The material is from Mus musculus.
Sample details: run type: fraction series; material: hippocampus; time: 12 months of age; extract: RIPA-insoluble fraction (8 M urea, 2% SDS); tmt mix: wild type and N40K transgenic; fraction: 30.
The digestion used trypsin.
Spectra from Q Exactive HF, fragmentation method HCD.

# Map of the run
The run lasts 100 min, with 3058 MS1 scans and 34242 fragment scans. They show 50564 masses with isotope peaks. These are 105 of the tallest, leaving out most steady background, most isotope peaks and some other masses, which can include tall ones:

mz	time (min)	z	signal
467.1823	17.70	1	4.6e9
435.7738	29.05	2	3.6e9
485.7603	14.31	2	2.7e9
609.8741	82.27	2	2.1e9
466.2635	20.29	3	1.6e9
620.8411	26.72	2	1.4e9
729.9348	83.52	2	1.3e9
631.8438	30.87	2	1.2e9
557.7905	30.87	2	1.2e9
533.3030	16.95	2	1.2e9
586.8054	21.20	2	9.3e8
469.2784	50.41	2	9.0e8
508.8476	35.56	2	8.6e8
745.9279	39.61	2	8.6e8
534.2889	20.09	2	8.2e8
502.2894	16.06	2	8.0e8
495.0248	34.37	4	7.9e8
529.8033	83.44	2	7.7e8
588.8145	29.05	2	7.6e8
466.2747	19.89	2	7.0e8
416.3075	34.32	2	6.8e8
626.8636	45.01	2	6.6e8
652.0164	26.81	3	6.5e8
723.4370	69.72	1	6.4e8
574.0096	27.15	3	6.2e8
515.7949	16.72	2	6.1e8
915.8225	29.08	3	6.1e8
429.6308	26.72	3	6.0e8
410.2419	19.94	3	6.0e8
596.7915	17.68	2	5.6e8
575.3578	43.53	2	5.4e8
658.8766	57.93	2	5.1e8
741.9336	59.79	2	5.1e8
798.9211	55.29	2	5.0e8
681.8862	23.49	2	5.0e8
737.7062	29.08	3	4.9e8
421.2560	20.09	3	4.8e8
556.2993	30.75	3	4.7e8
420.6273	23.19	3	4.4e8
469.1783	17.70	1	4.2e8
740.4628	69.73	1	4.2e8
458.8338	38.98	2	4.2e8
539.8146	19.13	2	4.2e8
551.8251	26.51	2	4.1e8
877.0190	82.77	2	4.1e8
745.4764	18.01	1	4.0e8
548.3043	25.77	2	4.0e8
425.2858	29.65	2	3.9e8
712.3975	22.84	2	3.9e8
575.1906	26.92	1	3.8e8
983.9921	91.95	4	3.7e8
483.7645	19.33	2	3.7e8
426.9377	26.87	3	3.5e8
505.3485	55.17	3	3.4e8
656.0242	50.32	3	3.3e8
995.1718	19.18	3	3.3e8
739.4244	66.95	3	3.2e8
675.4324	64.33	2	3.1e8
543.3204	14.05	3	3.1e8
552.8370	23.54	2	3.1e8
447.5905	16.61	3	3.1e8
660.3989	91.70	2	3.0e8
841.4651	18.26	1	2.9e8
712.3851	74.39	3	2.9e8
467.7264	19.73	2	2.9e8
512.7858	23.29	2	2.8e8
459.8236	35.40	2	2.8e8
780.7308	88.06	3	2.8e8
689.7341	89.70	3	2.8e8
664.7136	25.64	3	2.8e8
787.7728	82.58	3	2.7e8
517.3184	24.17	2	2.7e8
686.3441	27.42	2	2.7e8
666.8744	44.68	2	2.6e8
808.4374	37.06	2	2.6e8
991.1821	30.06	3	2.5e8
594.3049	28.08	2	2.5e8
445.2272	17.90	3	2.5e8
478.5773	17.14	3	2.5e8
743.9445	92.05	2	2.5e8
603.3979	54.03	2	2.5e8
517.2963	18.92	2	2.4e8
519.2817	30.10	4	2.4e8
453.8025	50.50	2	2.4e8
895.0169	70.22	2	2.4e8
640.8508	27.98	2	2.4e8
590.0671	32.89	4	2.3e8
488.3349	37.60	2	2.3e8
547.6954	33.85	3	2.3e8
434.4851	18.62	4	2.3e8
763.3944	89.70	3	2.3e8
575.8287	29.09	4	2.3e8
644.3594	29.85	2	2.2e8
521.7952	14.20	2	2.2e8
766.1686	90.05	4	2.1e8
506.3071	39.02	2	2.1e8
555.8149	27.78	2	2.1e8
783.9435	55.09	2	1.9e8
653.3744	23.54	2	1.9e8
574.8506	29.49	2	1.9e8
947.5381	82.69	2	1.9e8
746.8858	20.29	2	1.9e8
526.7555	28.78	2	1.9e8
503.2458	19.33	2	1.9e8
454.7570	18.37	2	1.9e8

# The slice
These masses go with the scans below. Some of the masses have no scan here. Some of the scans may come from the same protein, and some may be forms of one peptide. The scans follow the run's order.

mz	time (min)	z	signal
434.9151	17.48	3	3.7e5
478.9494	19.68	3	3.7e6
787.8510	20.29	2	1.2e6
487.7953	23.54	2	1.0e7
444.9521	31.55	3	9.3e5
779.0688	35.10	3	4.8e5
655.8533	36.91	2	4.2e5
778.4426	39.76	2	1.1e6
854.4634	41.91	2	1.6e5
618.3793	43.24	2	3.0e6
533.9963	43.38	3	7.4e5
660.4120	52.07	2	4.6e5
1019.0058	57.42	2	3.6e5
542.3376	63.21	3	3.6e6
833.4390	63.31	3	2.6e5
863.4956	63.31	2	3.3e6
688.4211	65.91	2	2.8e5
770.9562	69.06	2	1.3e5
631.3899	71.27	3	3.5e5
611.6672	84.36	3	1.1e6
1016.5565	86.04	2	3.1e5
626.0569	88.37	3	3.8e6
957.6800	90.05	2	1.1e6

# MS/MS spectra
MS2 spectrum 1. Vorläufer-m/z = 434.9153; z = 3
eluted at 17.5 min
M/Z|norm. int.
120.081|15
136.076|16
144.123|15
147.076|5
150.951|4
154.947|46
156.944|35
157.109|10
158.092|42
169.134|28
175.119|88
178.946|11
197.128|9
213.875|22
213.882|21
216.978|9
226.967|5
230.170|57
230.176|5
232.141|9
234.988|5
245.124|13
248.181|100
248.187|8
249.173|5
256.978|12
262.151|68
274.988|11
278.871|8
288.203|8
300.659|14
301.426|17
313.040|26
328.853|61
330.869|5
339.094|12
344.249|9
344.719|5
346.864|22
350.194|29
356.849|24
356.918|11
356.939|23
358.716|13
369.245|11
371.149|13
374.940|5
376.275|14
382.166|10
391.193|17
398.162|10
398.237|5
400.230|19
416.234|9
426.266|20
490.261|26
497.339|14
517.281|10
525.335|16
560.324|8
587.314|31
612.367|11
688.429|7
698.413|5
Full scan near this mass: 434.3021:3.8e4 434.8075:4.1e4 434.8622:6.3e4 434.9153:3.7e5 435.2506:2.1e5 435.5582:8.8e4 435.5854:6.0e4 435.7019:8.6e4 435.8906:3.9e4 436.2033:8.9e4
Peptide call: [TMT6plex]-RGVSSPVESR (confidence 99%)
Protein: Protein bicaudal D homolog 1 (Bicd1, Q8BR07)
Peak identities: 175.119 [y1], 262.151 [y2], 391.193 [y3], 490.261 [y4], 587.314 [y5], 358.716 [b5++], 157.109 [y1-H2O], 158.092 [y1-NH3], 245.124 [y2-NH3], 426.266 [b2-NH3], 525.335 [b3-NH3], 612.367 [b4-NH3], 698.413 [b5-H2O], 398.237 [b6-H2O++], 230.170 [whole tag]

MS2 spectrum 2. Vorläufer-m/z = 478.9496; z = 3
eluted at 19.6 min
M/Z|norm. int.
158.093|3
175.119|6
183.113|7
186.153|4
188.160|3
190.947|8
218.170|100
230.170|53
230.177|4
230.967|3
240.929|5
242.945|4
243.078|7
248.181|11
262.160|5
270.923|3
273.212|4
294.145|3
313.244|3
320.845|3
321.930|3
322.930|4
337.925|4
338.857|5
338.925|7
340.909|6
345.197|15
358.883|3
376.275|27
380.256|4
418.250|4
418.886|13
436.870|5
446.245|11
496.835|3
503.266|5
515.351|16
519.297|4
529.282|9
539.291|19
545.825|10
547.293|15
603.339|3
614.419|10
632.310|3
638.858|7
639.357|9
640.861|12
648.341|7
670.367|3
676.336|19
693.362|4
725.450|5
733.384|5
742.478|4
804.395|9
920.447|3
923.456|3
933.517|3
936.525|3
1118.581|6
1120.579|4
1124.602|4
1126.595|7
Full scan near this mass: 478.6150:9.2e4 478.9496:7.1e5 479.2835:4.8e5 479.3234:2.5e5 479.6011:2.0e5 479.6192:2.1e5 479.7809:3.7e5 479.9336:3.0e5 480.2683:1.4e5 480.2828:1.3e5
Peptide call: [TMT6plex]-DTTEQVRK[TMT6plex] (confidence 99%)
Protein: Ataxin 2 (Atxn2, F6U2C2)
Peak identities: 376.275 [y1], 380.256 [y4++], 545.825 [y7++], 345.197 [b1], 446.245 [b2], 547.293 [b3], 676.336 [b4], 804.395 [b5], 515.351 [y2-NH3], 614.419 [y3-NH3], 742.478 [y4-NH3], 529.282 [b3-H2O], 418.250 [a2], 519.297 [a3], 648.341 [a4], 230.170 [whole tag]

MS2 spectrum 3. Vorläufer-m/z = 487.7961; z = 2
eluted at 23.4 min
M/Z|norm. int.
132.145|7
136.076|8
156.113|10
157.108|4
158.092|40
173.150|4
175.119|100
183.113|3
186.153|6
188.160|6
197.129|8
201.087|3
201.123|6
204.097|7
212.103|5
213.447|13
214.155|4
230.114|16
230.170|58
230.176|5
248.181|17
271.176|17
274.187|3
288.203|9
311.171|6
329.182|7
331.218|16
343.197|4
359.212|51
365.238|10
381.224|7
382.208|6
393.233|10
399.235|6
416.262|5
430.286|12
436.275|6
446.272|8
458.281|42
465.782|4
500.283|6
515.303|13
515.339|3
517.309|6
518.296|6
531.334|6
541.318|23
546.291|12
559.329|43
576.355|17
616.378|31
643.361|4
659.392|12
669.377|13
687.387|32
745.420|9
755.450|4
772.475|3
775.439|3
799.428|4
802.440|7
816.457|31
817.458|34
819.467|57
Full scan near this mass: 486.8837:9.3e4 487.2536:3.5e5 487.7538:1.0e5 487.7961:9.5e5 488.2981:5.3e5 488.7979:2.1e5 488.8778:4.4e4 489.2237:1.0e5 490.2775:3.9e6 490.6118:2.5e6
Peptide call: [TMT6plex]-EVTGALR (confidence 95%)
Protein: Olfactory receptor MOR283-7 (Or2ag19, Q9EPF5)
Peak identities: 175.119 [y1], 288.203 [y2], 416.262 [y4], 517.309 [y5], 616.378 [y6], 359.212 [b1], 458.281 [b2], 559.329 [b3], 687.387 [b5], 157.108 [y1-H2O], 158.092 [y1-NH3], 271.176 [y2-NH3], 399.235 [y4-NH3], 500.283 [y5-NH3], 541.318 [b3-H2O], 669.377 [b5-H2O], 331.218 [a1], 430.286 [a2], 531.334 [a3], 659.392 [a5], 183.113 [internal VT-H2O], 201.123 [internal VT], 212.103 [internal TGA-H2O], 230.114 [internal TGA], 329.182 [internal VTGA], 343.197 [internal TGAL], 230.170 [whole tag]

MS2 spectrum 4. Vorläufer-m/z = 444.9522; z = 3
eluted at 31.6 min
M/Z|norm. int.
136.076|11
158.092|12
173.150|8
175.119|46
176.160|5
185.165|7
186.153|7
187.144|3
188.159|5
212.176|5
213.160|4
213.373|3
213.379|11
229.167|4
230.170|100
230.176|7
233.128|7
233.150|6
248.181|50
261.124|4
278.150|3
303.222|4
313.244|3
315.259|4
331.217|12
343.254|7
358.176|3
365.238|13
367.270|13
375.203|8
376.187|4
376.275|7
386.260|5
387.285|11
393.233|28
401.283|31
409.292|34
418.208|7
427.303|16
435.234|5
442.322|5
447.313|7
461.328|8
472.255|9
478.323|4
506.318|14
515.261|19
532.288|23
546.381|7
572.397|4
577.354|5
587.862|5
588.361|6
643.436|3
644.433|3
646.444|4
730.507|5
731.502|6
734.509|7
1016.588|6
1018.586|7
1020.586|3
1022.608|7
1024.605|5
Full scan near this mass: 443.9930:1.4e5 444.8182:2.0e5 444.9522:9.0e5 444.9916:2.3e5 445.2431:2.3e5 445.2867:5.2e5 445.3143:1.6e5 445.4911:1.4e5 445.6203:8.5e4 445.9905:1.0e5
Peptide call: [TMT6plex]-TLK[TMT6plex]PPYR (confidence 50%); alternatively anything else (confidence 50%)
Protein: BMP-2-inducible protein kinase (Bmp2k, Q91Z96), if the peptide is right
Peak identities: 175.119 [y1], 435.234 [y3], 532.288 [y4], 331.217 [b1], 401.283 [b3++], 158.092 [y1-NH3], 418.208 [y3-NH3], 515.261 [y4-NH3], 303.222 [a1], 358.176 [internal PPY], 136.076 [Imm-Y], 230.170 [whole tag]

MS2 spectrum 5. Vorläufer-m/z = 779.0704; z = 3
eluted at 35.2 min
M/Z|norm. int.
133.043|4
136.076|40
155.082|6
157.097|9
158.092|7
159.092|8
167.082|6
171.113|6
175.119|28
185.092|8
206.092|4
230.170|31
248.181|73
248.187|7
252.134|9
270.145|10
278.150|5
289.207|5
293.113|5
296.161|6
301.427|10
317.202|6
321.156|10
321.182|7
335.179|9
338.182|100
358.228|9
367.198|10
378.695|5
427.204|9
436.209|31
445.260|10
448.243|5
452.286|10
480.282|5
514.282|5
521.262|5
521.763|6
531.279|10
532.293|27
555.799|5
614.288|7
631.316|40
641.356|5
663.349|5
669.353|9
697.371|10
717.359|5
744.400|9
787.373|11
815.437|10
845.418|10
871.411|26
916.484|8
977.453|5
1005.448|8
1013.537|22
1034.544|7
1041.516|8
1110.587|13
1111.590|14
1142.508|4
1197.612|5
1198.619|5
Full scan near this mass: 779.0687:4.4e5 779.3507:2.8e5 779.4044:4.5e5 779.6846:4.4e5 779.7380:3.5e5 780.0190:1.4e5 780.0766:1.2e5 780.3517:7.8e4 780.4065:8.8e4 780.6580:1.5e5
Peptide call: [TMT6plex]-QSSHSDLGPSPPTALPSSANR (confidence 99%)
Protein: Cortactin-binding protein 2 (Cttnbp2, B9EJA2)
Peak identities: 175.119 [y1], 631.316 [y6], 744.400 [y7], 815.437 [y8], 916.484 [y9], 1013.537 [y10], 1110.587 [y11], 555.799 [y11++], 1197.612 [y12], 358.228 [b1], 445.260 [b2], 532.293 [b3], 669.353 [b4], 335.179 [b4++], 378.695 [b5++], 871.411 [b6], 436.209 [b6++], 1041.516 [b8], 521.262 [b8++], 158.092 [y1-NH3], 614.288 [y6-NH3], 514.282 [b3-H2O], 427.204 [b6-H2O++], 641.356 [a4], 252.134 [internal PTA-H2O], 270.145 [internal PTA], 278.150 [internal PPT-H2O], 296.161 [internal PPT], 367.198 [internal PPTA], 480.282 [internal PPTAL], 230.170 [whole tag], 521.763 [b8++ 13C], 1111.590 [y11 13C], 1198.619 [y12 13C]

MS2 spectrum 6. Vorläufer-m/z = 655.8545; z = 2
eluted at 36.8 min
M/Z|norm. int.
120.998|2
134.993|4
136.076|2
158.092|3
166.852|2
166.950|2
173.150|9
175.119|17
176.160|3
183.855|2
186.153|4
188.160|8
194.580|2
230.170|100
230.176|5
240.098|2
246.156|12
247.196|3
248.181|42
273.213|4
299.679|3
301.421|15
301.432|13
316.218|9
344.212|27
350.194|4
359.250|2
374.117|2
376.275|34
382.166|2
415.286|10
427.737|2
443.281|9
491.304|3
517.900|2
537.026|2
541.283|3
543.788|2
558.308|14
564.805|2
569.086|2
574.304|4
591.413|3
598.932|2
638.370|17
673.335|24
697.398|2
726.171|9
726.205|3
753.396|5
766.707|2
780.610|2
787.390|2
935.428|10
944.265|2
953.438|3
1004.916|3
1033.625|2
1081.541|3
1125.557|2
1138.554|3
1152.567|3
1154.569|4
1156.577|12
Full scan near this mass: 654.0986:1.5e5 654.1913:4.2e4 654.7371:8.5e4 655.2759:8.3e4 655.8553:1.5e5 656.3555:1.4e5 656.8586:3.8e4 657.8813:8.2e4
Peptide call: [TMT6plex]-NVDDFDK[TMT6plex] (confidence 99%)
Protein: Coiled-coil domain-containing protein 141 (Ccdc141, E9Q8Q6)
Peak identities: 376.275 [y1], 491.304 [y2], 638.370 [y3], 753.396 [y4], 344.212 [b1], 443.281 [b2], 558.308 [b3], 673.335 [b4], 935.428 [b6], 359.250 [y1-NH3], 541.283 [b3-NH3], 316.218 [a1], 415.286 [a2], 230.170 [whole tag]

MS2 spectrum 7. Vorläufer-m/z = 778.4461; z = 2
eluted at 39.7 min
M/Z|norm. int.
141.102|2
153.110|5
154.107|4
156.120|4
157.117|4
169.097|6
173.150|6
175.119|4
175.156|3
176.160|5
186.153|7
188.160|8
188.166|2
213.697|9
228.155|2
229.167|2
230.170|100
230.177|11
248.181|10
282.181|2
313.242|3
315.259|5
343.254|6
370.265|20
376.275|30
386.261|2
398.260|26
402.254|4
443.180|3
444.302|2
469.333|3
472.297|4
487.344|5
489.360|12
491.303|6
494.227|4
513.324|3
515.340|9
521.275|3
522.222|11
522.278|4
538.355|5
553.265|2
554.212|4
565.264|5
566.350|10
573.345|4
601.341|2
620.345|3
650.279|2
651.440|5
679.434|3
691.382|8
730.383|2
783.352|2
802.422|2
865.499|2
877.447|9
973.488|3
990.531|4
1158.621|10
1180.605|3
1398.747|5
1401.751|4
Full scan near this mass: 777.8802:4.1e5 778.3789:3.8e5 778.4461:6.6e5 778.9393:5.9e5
Peptide call: [TMT6plex]-PAPAIGEAEDK[TMT6plex] (confidence 99%)
Protein: Isoform 2 of Y-box-binding protein 3 (Ybx3, Q9JKB3-2) (or a close relative)
Peak identities: 376.275 [y1], 491.303 [y2], 620.345 [y3], 691.382 [y4], 877.447 [y6], 990.531 [y7], 1158.621 [y9], 398.260 [b2], 566.350 [b4], 679.434 [b5], 865.499 [b7], 1180.605 [b10], 522.278 [y8-H2O++], 370.265 [a2], 538.355 [a4], 651.440 [a5], 282.181 [internal PAI], 230.170 [whole tag]

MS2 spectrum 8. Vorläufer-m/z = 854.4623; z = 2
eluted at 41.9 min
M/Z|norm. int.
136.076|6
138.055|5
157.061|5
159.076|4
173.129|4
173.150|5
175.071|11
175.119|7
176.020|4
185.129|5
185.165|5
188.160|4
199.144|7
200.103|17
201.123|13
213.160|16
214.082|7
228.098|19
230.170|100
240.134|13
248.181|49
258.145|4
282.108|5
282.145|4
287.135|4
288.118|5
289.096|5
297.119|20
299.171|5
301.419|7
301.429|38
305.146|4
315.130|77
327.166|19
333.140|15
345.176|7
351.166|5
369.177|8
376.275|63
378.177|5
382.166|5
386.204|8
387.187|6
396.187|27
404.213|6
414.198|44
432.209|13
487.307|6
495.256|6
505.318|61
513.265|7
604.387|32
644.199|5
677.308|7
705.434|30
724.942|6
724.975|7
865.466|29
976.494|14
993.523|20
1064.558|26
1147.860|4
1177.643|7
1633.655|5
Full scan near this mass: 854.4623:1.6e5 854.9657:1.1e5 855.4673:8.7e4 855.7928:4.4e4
Peptide call: SSGTVVLAQC[Carbamidomethyl]TVEK[TMT6plex] (confidence 99%)
Protein: Copine-6 (Cpne6, Q9Z140)
Peak identities: 376.275 [y1], 505.318 [y2], 604.387 [y3], 705.434 [y4], 865.466 [y5], 993.523 [y6], 1064.558 [y7], 1177.643 [y8], 175.071 [b2], 333.140 [b4], 432.209 [b5], 487.307 [y2-H2O], 976.494 [y6-NH3], 157.061 [b2-H2O], 214.082 [b3-H2O], 315.130 [b4-H2O], 414.198 [b5-H2O], 513.265 [b6-H2O], 305.146 [a4], 404.213 [a5], 159.076 [internal GT], 173.129 [internal TV-CO], 185.129 [internal LA], 185.165 [internal VL-CO], 199.144 [internal VV], 200.103 [internal AQ], 201.123 [internal TV], 213.160 [internal VL], 240.134 [internal GTV-H2O], 258.145 [internal GTV], 289.096 [internal QC[Carbamidomethyl]], 345.176 [internal SGTV], 230.170 [whole tag]

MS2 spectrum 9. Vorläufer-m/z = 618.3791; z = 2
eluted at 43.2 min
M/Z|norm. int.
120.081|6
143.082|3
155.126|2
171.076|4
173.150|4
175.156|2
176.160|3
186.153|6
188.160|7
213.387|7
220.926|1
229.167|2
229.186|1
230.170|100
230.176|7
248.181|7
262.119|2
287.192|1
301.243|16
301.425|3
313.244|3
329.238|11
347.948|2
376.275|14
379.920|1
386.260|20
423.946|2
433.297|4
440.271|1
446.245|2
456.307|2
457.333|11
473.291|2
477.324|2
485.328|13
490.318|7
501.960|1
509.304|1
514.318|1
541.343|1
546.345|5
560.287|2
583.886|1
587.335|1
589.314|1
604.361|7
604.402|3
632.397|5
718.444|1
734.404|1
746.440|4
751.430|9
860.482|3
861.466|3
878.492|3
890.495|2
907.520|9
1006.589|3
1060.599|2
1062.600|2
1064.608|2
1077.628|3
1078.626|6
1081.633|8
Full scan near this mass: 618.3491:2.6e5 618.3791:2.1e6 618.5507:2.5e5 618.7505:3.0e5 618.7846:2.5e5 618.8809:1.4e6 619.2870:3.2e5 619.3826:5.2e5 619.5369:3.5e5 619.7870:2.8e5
Peptide call: [TMT6plex]-VGVFNNK[TMT6plex] (confidence 99%)
Protein: Contactin-4 (Cntn4, Q69Z26) (or a close relative)
Peak identities: 376.275 [y1], 490.318 [y2], 604.361 [y3], 751.430 [y4], 907.520 [y6], 329.238 [b1], 386.260 [b2], 485.328 [b3], 632.397 [b4], 746.440 [b5], 860.482 [b6], 473.291 [y2-NH3], 587.335 [y3-NH3], 734.404 [y4-NH3], 890.495 [y6-NH3], 301.243 [a1], 457.333 [a3], 604.402 [a4], 718.444 [a5], 120.081 [Imm-F], 230.170 [whole tag]

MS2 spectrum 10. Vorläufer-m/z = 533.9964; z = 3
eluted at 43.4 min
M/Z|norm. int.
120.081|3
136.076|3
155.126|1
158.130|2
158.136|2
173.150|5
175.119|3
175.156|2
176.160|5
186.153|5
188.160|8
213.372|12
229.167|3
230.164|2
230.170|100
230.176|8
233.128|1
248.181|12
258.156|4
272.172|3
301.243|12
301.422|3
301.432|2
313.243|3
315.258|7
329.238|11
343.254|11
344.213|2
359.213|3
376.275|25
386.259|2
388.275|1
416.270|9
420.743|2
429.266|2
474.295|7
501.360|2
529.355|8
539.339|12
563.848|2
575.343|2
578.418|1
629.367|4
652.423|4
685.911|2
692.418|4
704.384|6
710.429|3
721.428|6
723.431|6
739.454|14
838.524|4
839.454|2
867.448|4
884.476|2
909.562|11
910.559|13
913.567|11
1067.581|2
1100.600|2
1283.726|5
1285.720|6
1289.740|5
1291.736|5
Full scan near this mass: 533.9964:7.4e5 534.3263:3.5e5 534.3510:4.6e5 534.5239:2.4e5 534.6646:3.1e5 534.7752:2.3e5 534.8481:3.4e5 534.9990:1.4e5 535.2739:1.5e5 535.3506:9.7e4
Peptide call: [TMT6plex]-LMTEYK[TMT6plex]K[TMT6plex] (confidence 99%)
Protein: Brefeldin A-inhibited guanine nucleotide-exchange protein 3 (Arfgef3, Q3UGY8)
Peak identities: 376.275 [y1], 563.848 [y5++], 629.367 [y6++], 343.254 [b1], 474.295 [b2], 575.343 [b3], 704.384 [b4], 867.448 [b5], 315.258 [a1], 839.454 [a5], 136.076 [Imm-Y], 230.170 [whole tag]

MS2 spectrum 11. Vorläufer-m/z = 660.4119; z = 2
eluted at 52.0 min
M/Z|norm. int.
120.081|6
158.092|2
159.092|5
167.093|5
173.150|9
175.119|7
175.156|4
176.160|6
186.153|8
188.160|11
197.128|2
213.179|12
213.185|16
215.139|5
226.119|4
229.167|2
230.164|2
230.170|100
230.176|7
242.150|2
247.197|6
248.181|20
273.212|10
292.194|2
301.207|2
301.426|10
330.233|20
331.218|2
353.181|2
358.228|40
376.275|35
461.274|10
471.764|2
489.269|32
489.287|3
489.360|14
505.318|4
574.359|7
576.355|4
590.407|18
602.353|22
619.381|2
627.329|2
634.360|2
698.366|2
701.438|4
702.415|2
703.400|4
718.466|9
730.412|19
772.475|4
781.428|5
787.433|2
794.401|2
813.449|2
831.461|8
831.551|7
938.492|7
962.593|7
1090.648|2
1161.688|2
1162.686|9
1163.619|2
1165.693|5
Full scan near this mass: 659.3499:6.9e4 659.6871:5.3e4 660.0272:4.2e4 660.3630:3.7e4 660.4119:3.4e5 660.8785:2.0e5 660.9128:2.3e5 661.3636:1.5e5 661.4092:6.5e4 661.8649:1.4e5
Peptide call: [TMT6plex]-QMLQTLK[TMT6plex] (confidence 99%)
Protein: FSD1-like protein (Fsd1l, Q8BYN5)
Peak identities: 376.275 [y1], 489.360 [y2], 590.407 [y3], 718.466 [y4], 831.551 [y5], 962.593 [y6], 358.228 [b1], 489.269 [b2], 602.353 [b3], 730.412 [b4], 831.461 [b5], 701.438 [y4-NH3], 813.449 [b5-H2O], 330.233 [a1], 461.274 [a2], 574.359 [a3], 702.415 [a4], 197.128 [internal TL-H2O], 215.139 [internal TL], 242.150 [internal LQ], 230.170 [whole tag]

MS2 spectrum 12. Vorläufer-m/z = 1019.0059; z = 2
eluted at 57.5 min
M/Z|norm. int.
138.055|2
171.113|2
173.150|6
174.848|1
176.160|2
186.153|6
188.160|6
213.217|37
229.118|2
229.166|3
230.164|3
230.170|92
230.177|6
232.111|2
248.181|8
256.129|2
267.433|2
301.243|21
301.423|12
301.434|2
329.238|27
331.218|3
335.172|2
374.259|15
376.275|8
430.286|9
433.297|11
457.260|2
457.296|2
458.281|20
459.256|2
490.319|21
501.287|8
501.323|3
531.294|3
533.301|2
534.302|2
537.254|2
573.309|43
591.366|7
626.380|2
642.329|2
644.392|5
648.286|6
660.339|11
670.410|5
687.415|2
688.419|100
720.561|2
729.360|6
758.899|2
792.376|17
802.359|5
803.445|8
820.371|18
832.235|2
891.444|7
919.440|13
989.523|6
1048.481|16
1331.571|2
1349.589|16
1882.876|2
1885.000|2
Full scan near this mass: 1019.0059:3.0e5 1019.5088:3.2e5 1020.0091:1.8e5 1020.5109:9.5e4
Peptide call: [TMT6plex]-VEDSC[Carbamidomethyl]VEWDPTGGK[TMT6plex] (confidence 99%)
Protein: FSD1-like protein (Fsd1l, Q8BYN5)
Peak identities: 376.275 [y1], 433.297 [y2], 490.319 [y3], 591.366 [y4], 688.419 [y5], 803.445 [y6], 989.523 [y7], 329.238 [b1], 458.281 [b2], 573.309 [b3], 660.339 [b4], 820.371 [b5], 919.440 [b6], 1048.481 [b7], 1349.589 [b9], 670.410 [y5-H2O], 642.329 [b4-H2O], 802.359 [b5-H2O], 1331.571 [b9-H2O], 301.243 [a1], 430.286 [a2], 792.376 [a5], 891.444 [a6], 229.118 [internal VE], 256.129 [internal PTG], 230.170 [whole tag]

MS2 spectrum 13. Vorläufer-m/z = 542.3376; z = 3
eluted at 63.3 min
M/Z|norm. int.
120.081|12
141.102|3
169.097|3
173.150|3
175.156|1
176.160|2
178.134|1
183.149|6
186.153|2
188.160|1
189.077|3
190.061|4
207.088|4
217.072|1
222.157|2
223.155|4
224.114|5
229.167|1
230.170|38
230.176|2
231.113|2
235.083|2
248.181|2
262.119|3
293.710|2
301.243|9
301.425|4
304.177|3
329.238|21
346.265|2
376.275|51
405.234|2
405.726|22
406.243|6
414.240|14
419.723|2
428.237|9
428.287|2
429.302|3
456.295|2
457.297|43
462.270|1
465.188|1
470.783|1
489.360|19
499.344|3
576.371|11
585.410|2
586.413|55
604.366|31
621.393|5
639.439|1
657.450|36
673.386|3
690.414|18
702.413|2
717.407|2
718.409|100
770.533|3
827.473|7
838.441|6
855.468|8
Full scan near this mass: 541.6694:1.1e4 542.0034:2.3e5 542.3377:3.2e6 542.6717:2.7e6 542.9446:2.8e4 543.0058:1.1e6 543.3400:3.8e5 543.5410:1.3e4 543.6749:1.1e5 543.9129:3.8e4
Peptide call: [TMT6plex]-VQFNHIAPLK[TMT6plex] (confidence 99%)
Protein: Contactin-associated protein-like 2 (Cntnap2, Q9CPW0)
Peak identities: 376.275 [y1], 489.360 [y2], 586.413 [y3], 293.710 [y3++], 657.450 [y4], 770.533 [y5], 329.238 [b1], 457.297 [b2], 604.366 [b3], 718.409 [b4], 855.468 [b5], 428.237 [b5++], 639.439 [y4-H2O], 838.441 [b5-NH3], 419.723 [b5-NH3++], 301.243 [a1], 429.302 [a2], 576.371 [a3], 690.414 [a4], 827.473 [a5], 141.102 [internal AP-CO], 169.097 [internal AP], 262.119 [internal FN], 120.081 [Imm-F], 230.170 [whole tag]

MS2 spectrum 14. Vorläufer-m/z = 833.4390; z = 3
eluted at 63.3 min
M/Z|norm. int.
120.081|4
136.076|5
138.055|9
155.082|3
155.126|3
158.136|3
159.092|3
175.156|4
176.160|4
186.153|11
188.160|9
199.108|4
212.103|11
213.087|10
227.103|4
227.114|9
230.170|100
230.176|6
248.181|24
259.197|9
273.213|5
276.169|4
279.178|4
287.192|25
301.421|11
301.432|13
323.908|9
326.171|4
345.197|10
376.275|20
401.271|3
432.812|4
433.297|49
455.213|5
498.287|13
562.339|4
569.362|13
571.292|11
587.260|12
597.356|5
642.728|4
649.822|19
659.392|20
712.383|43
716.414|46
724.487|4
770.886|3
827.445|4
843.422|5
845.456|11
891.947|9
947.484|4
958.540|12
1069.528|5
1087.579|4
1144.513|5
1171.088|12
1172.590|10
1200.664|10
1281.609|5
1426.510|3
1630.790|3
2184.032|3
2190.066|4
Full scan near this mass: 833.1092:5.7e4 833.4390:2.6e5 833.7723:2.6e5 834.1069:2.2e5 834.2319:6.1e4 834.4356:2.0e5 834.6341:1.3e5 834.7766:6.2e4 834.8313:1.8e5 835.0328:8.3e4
Peptide call: [TMT6plex]-GPNVDMSRPDIEIEGPEGK[TMT6plex] (confidence 99%)
Protein: AHNAK nucleoprotein (Ahnak, E9Q616)
Peak identities: 376.275 [y1], 433.297 [y2], 562.339 [y3], 659.392 [y4], 716.414 [y5], 845.456 [y6], 958.540 [y7], 1087.579 [y8], 1200.664 [y9], 287.192 [b1], 498.287 [b3], 597.356 [b4], 712.383 [b5], 843.422 [b6], 649.822 [b10++], 770.886 [b12++], 891.947 [b14++], 1069.528 [b8-NH3], 1281.609 [b10-NH3], 259.197 [a1], 569.362 [a4], 155.082 [internal GP], 199.108 [internal PE-CO], 212.103 [internal PN], 213.087 [internal PD], 227.103 [internal PE], 326.171 [internal PDI], 455.213 [internal PDIE], 230.170 [whole tag]

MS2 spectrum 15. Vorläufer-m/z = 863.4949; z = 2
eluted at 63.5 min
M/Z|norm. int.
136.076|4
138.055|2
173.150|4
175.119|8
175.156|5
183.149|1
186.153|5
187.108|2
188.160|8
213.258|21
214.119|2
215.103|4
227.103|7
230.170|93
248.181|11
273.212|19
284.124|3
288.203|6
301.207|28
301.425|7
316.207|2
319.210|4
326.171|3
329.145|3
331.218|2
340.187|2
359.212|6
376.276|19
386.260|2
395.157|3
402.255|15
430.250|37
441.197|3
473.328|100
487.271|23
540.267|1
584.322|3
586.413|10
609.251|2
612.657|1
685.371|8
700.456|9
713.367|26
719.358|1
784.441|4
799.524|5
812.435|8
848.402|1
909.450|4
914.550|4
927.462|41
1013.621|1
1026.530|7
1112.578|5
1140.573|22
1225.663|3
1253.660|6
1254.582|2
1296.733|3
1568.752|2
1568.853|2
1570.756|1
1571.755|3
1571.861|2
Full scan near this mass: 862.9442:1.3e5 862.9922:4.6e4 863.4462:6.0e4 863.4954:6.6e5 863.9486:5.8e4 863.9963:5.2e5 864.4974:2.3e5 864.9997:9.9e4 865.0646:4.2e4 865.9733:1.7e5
Peptide call: [TMT6plex]-AEGPEVDVNLPK[TMT6plex] (confidence 99%)
Protein: AHNAK nucleoprotein (Ahnak, E9Q616)
Peak identities: 376.276 [y1], 473.328 [y2], 586.413 [y3], 700.456 [y4], 799.524 [y5], 914.550 [y6], 1013.621 [y7], 1296.733 [y10], 301.207 [b1], 430.250 [b2], 487.271 [b3], 584.322 [b4], 713.367 [b5], 812.435 [b6], 927.462 [b7], 1026.530 [b8], 1140.573 [b9], 1253.660 [b10], 909.450 [b7-H2O], 273.212 [a1], 402.255 [a2], 685.371 [a5], 784.441 [a6], 1112.578 [a9], 1225.663 [a10], 187.108 [internal VD-CO], 214.119 [internal VN], 215.103 [internal VD], 227.103 [internal PE], 284.124 [internal EGP], 326.171 [internal PEV], 329.145 [internal DVN], 441.197 [internal PEVD], 540.267 [internal PEVDV], 230.170 [whole tag]

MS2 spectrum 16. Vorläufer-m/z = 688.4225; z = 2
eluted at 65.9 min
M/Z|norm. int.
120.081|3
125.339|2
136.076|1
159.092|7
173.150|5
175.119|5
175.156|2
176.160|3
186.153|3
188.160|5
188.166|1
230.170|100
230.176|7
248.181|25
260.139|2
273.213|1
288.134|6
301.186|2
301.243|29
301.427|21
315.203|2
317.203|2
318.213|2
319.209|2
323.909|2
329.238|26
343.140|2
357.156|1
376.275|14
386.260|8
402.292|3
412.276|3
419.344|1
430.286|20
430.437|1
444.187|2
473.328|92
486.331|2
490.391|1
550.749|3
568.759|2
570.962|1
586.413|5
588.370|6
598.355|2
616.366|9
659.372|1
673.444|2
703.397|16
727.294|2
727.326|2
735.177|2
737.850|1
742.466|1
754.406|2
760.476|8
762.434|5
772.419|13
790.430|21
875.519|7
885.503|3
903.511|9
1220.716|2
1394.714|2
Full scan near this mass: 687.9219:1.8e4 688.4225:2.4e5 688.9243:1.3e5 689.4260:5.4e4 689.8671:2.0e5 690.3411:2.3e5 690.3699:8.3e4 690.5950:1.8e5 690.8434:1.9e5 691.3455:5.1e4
Peptide call: [TMT6plex]-VTWSSIPK[TMT6plex] (confidence 99%)
Protein: Neural cell adhesion molecule L1-like protein (Chl1, P70232)
Peak identities: 376.275 [y1], 473.328 [y2], 586.413 [y3], 673.444 [y4], 760.476 [y5], 329.238 [b1], 430.286 [b2], 616.366 [b3], 703.397 [b4], 790.430 [b5], 903.511 [b6], 742.466 [y5-H2O], 412.276 [b2-H2O], 598.355 [b3-H2O], 772.419 [b5-H2O], 885.503 [b6-H2O], 301.243 [a1], 402.292 [a2], 588.370 [a3], 762.434 [a5], 875.519 [a6], 260.139 [internal TW-CO], 288.134 [internal TW], 159.092 [Imm-W], 230.170 [whole tag]

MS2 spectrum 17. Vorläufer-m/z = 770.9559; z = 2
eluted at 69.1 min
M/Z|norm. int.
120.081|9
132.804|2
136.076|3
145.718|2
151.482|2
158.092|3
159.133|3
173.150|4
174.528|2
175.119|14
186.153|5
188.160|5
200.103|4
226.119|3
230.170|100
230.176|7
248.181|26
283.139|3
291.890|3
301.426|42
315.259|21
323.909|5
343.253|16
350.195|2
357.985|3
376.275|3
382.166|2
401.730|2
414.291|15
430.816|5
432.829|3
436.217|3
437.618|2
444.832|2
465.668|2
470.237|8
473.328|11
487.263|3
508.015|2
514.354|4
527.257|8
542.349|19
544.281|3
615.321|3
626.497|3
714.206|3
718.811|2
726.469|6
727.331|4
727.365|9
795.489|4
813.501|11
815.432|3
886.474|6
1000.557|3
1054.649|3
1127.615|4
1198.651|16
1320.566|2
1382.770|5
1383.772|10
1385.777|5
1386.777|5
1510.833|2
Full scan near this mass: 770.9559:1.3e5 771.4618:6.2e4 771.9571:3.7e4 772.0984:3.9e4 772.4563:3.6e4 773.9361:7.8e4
Peptide call: [TMT6plex]-IAQLASIAGPQSR (confidence 99%)
Protein: E1A-binding protein p400 (Ep400, Q8CHI8)
Peak identities: 175.119 [y1], 487.263 [y4], 544.281 [y5], 615.321 [y6], 815.432 [y8], 886.474 [y9], 1127.615 [y11], 1198.651 [y12], 343.253 [b1], 414.291 [b2], 542.349 [b3], 726.469 [b5], 813.501 [b6], 1054.649 [b9], 158.092 [y1-NH3], 470.237 [y4-NH3], 527.257 [y5-NH3], 795.489 [b6-H2O], 315.259 [a1], 514.354 [a3], 226.119 [internal AGP], 283.139 [internal GPQ], 230.170 [whole tag]

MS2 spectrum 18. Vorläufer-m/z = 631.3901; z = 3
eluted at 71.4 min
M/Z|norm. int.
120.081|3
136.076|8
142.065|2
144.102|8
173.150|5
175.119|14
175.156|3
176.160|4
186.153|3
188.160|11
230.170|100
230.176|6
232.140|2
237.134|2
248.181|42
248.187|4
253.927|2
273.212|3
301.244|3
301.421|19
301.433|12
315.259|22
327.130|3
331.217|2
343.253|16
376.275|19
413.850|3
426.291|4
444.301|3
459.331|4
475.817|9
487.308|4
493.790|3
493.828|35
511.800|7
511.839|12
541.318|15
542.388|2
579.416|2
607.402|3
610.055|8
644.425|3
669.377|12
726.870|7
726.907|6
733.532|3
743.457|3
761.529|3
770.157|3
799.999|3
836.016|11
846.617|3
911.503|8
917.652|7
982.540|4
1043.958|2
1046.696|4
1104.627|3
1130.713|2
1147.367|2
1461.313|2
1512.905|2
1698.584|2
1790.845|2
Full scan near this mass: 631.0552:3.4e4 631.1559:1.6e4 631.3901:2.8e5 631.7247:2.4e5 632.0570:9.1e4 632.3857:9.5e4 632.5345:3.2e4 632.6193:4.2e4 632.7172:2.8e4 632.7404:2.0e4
Peptide call: [TMT6plex]-LM[Oxidation]DQLEALK[TMT6plex]K[TMT6plex] (confidence 99%)
Protein: Vacuolar protein sorting-associated protein VTA1 homolog (Vta1, Q9CR26)
Peak identities: 376.275 [y1], 733.532 [y2], 846.617 [y3], 917.652 [y4], 459.331 [y4++], 1046.696 [y5], 644.425 [y7++], 343.253 [b1], 426.291 [b2-CH4SO], 541.318 [b3-CH4SO], 669.377 [b4-CH4SO], 911.503 [b6-CH4SO], 982.540 [b7-CH4SO], 315.259 [a1], 610.055 [p-CH4SO+++], 230.170 [whole tag]

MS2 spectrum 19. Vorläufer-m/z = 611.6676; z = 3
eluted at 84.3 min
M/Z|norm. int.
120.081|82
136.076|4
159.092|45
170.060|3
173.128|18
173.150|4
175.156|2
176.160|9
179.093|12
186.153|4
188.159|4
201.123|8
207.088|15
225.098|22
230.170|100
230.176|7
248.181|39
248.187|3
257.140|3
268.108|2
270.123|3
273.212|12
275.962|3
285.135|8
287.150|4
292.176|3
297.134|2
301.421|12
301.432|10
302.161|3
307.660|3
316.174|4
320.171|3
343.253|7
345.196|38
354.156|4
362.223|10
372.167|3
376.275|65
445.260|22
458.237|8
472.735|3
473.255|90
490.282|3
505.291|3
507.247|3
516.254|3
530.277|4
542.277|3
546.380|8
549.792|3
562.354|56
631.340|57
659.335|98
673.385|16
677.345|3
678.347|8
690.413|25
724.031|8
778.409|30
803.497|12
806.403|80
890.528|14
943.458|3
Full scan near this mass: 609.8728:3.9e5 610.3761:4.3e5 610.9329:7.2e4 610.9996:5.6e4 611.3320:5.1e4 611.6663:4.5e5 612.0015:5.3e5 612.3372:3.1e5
Peptide call: [TMT6plex]-DQWFHSLQWK[TMT6plex] (confidence 99%)
Protein: C-Maf-inducing protein (Cmip, Q9D486)
Peak identities: 376.275 [y1], 562.354 [y2], 690.413 [y3], 803.497 [y4], 890.528 [y5], 345.196 [b1], 473.255 [b2], 659.335 [b3], 806.403 [b4], 943.458 [b5], 673.385 [y3-NH3], 505.291 [y6-H2O++], 445.260 [a2], 631.340 [a3], 778.409 [a4], 173.128 [internal SL-CO], 201.123 [internal SL], 207.088 [internal HS-H2O], 225.098 [internal HS], 257.140 [internal FH-CO], 285.135 [internal FH], 354.156 [internal FHS-H2O], 372.167 [internal FHS], 120.081 [Imm-F], 159.092 [Imm-W], 230.170 [whole tag]

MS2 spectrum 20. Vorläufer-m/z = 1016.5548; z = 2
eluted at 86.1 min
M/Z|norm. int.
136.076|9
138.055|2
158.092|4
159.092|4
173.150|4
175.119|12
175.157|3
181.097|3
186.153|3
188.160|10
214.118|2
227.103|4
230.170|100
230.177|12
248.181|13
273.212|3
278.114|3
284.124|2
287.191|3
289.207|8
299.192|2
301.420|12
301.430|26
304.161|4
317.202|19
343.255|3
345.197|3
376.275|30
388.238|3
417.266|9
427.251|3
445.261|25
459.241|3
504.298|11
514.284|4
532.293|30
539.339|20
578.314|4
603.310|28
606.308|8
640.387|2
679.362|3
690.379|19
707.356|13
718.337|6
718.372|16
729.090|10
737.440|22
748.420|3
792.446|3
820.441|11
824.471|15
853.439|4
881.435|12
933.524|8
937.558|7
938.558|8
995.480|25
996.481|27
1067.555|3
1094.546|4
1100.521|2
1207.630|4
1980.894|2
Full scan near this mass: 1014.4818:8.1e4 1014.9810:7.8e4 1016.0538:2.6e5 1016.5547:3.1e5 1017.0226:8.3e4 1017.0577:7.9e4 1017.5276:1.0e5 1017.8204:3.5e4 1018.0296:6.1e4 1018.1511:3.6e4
Peptide call: [TMT6plex]-SQSWYNVLSPTYK[TMT6plex] as its M+1 isotope (confidence 99%)
Protein: Protein Aster-B (Gramd1b, Q80TI0)
Peak identities: 376.275 [y1], 539.339 [y2], 640.387 [y3], 737.440 [y4], 824.471 [y5], 937.558 [y6], 317.202 [b1], 445.261 [b2], 532.293 [b3], 718.372 [b4], 881.435 [b5], 995.480 [b6], 1094.546 [b7], 1207.630 [b8], 427.251 [b2-H2O], 514.284 [b3-H2O], 289.207 [a1], 417.266 [a2], 504.298 [a3], 690.379 [a4], 853.439 [a5], 214.118 [internal NV], 278.114 [internal YN], 136.076 [Imm-Y], 159.092 [Imm-W], 230.170 [whole tag], 938.558 [y6 13C], 996.481 [b6 13C]

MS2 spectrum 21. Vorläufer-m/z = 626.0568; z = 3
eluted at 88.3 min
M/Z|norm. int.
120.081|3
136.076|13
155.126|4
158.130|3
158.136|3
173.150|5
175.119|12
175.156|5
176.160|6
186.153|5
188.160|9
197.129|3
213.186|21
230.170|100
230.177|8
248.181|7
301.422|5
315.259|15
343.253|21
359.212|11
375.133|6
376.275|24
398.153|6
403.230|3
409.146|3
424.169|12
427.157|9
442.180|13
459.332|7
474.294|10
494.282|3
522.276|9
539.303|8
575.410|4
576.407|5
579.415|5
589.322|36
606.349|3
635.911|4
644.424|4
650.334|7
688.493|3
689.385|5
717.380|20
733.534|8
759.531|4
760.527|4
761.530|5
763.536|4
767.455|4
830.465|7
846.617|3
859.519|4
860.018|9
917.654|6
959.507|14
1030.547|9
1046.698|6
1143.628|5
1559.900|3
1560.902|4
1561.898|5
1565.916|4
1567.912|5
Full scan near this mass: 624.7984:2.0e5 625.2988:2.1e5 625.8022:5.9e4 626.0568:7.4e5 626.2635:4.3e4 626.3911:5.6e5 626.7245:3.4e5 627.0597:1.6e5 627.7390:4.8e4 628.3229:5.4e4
Against scan 18, the neutral mass is about 16.00 Da lighter. Recurring here: scan 18's b1, y1, y2, y3, y4, y4++, y5 and y7++.
Peptide call: [TMT6plex]-LMDQLEALK[TMT6plex]K[TMT6plex] (confidence 99%)
Protein: Vacuolar protein sorting-associated protein VTA1 homolog (Vta1, Q9CR26)
Peak identities: 376.275 [y1], 733.534 [y2], 846.617 [y3], 917.654 [y4], 459.332 [y4++], 1046.698 [y5], 644.424 [y7++], 767.455 [y9++], 343.253 [b1], 474.294 [b2], 589.322 [b3], 717.380 [b4], 830.465 [b5], 959.507 [b6], 1030.547 [b7], 1143.628 [b8], 635.911 [y7-NH3++], 315.259 [a1], 689.385 [a4], 375.133 [internal MDQ], 230.170 [whole tag]

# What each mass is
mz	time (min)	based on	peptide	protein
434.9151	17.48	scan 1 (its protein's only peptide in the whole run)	[TMT6plex]-RGVSSPVESR	Bicd1 (rests on one peptide)
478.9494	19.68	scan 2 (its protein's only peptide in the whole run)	[TMT6plex]-DTTEQVRK[TMT6plex]	Atxn2 (rests on one peptide)
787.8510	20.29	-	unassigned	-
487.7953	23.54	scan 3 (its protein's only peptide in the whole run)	[TMT6plex]-EVTGALR	Or2ag19 (rests on one peptide)
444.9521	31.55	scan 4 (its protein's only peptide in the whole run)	[TMT6plex]-TLK[TMT6plex]PPYR (only a guess)	Bmp2k, if the peptide is right (rests on one peptide)
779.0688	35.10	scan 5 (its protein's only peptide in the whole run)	[TMT6plex]-QSSHSDLGPSPPTALPSSANR	Cttnbp2 (rests on one peptide)
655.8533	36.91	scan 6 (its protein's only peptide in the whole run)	[TMT6plex]-NVDDFDK[TMT6plex]	Ccdc141 (rests on one peptide)
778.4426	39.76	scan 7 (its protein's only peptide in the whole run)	[TMT6plex]-PAPAIGEAEDK[TMT6plex]	Ybx3 (or a close relative) (rests on one peptide)
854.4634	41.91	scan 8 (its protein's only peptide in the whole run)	SSGTVVLAQC[Carbamidomethyl]TVEK[TMT6plex]	Cpne6 (rests on one peptide)
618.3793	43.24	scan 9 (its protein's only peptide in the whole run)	[TMT6plex]-VGVFNNK[TMT6plex]	Cntn4 (or a close relative) (rests on one peptide)
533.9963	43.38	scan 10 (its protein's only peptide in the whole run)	[TMT6plex]-LMTEYK[TMT6plex]K[TMT6plex]	Arfgef3 (rests on one peptide)
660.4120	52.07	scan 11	[TMT6plex]-QMLQTLK[TMT6plex]	Fsd1l
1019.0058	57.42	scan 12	[TMT6plex]-VEDSC[Carbamidomethyl]VEWDPTGGK[TMT6plex]	Fsd1l
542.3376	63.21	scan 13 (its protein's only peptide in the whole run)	[TMT6plex]-VQFNHIAPLK[TMT6plex]	Cntnap2 (rests on one peptide)
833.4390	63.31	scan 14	[TMT6plex]-GPNVDMSRPDIEIEGPEGK[TMT6plex]	Ahnak
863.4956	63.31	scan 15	[TMT6plex]-AEGPEVDVNLPK[TMT6plex]	Ahnak
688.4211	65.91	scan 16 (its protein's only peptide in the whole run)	[TMT6plex]-VTWSSIPK[TMT6plex]	Chl1 (rests on one peptide)
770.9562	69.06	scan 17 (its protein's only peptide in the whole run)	[TMT6plex]-IAQLASIAGPQSR	Ep400 (rests on one peptide)
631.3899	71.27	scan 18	[TMT6plex]-LM[Oxidation]DQLEALK[TMT6plex]K[TMT6plex]	Vta1
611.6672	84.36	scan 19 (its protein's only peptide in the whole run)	[TMT6plex]-DQWFHSLQWK[TMT6plex]	Cmip (rests on one peptide)
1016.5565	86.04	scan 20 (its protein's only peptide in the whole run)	[TMT6plex]-SQSWYNVLSPTYK[TMT6plex] as its M+1 isotope	Gramd1b (rests on one peptide)
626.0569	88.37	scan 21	[TMT6plex]-LMDQLEALK[TMT6plex]K[TMT6plex]	Vta1
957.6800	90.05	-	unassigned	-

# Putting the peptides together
- Scans 11 and 12: 2 peptides of FSD1-like protein (Fsd1l, Q8BYN5). These scans cover residues 154-160 and 283-296 of its 507 residues.
- Scans 14 and 15: 2 peptides of AHNAK nucleoprotein (Ahnak, E9Q616). These scans cover residues 763-774 and 2401-2419 of its 5656 residues.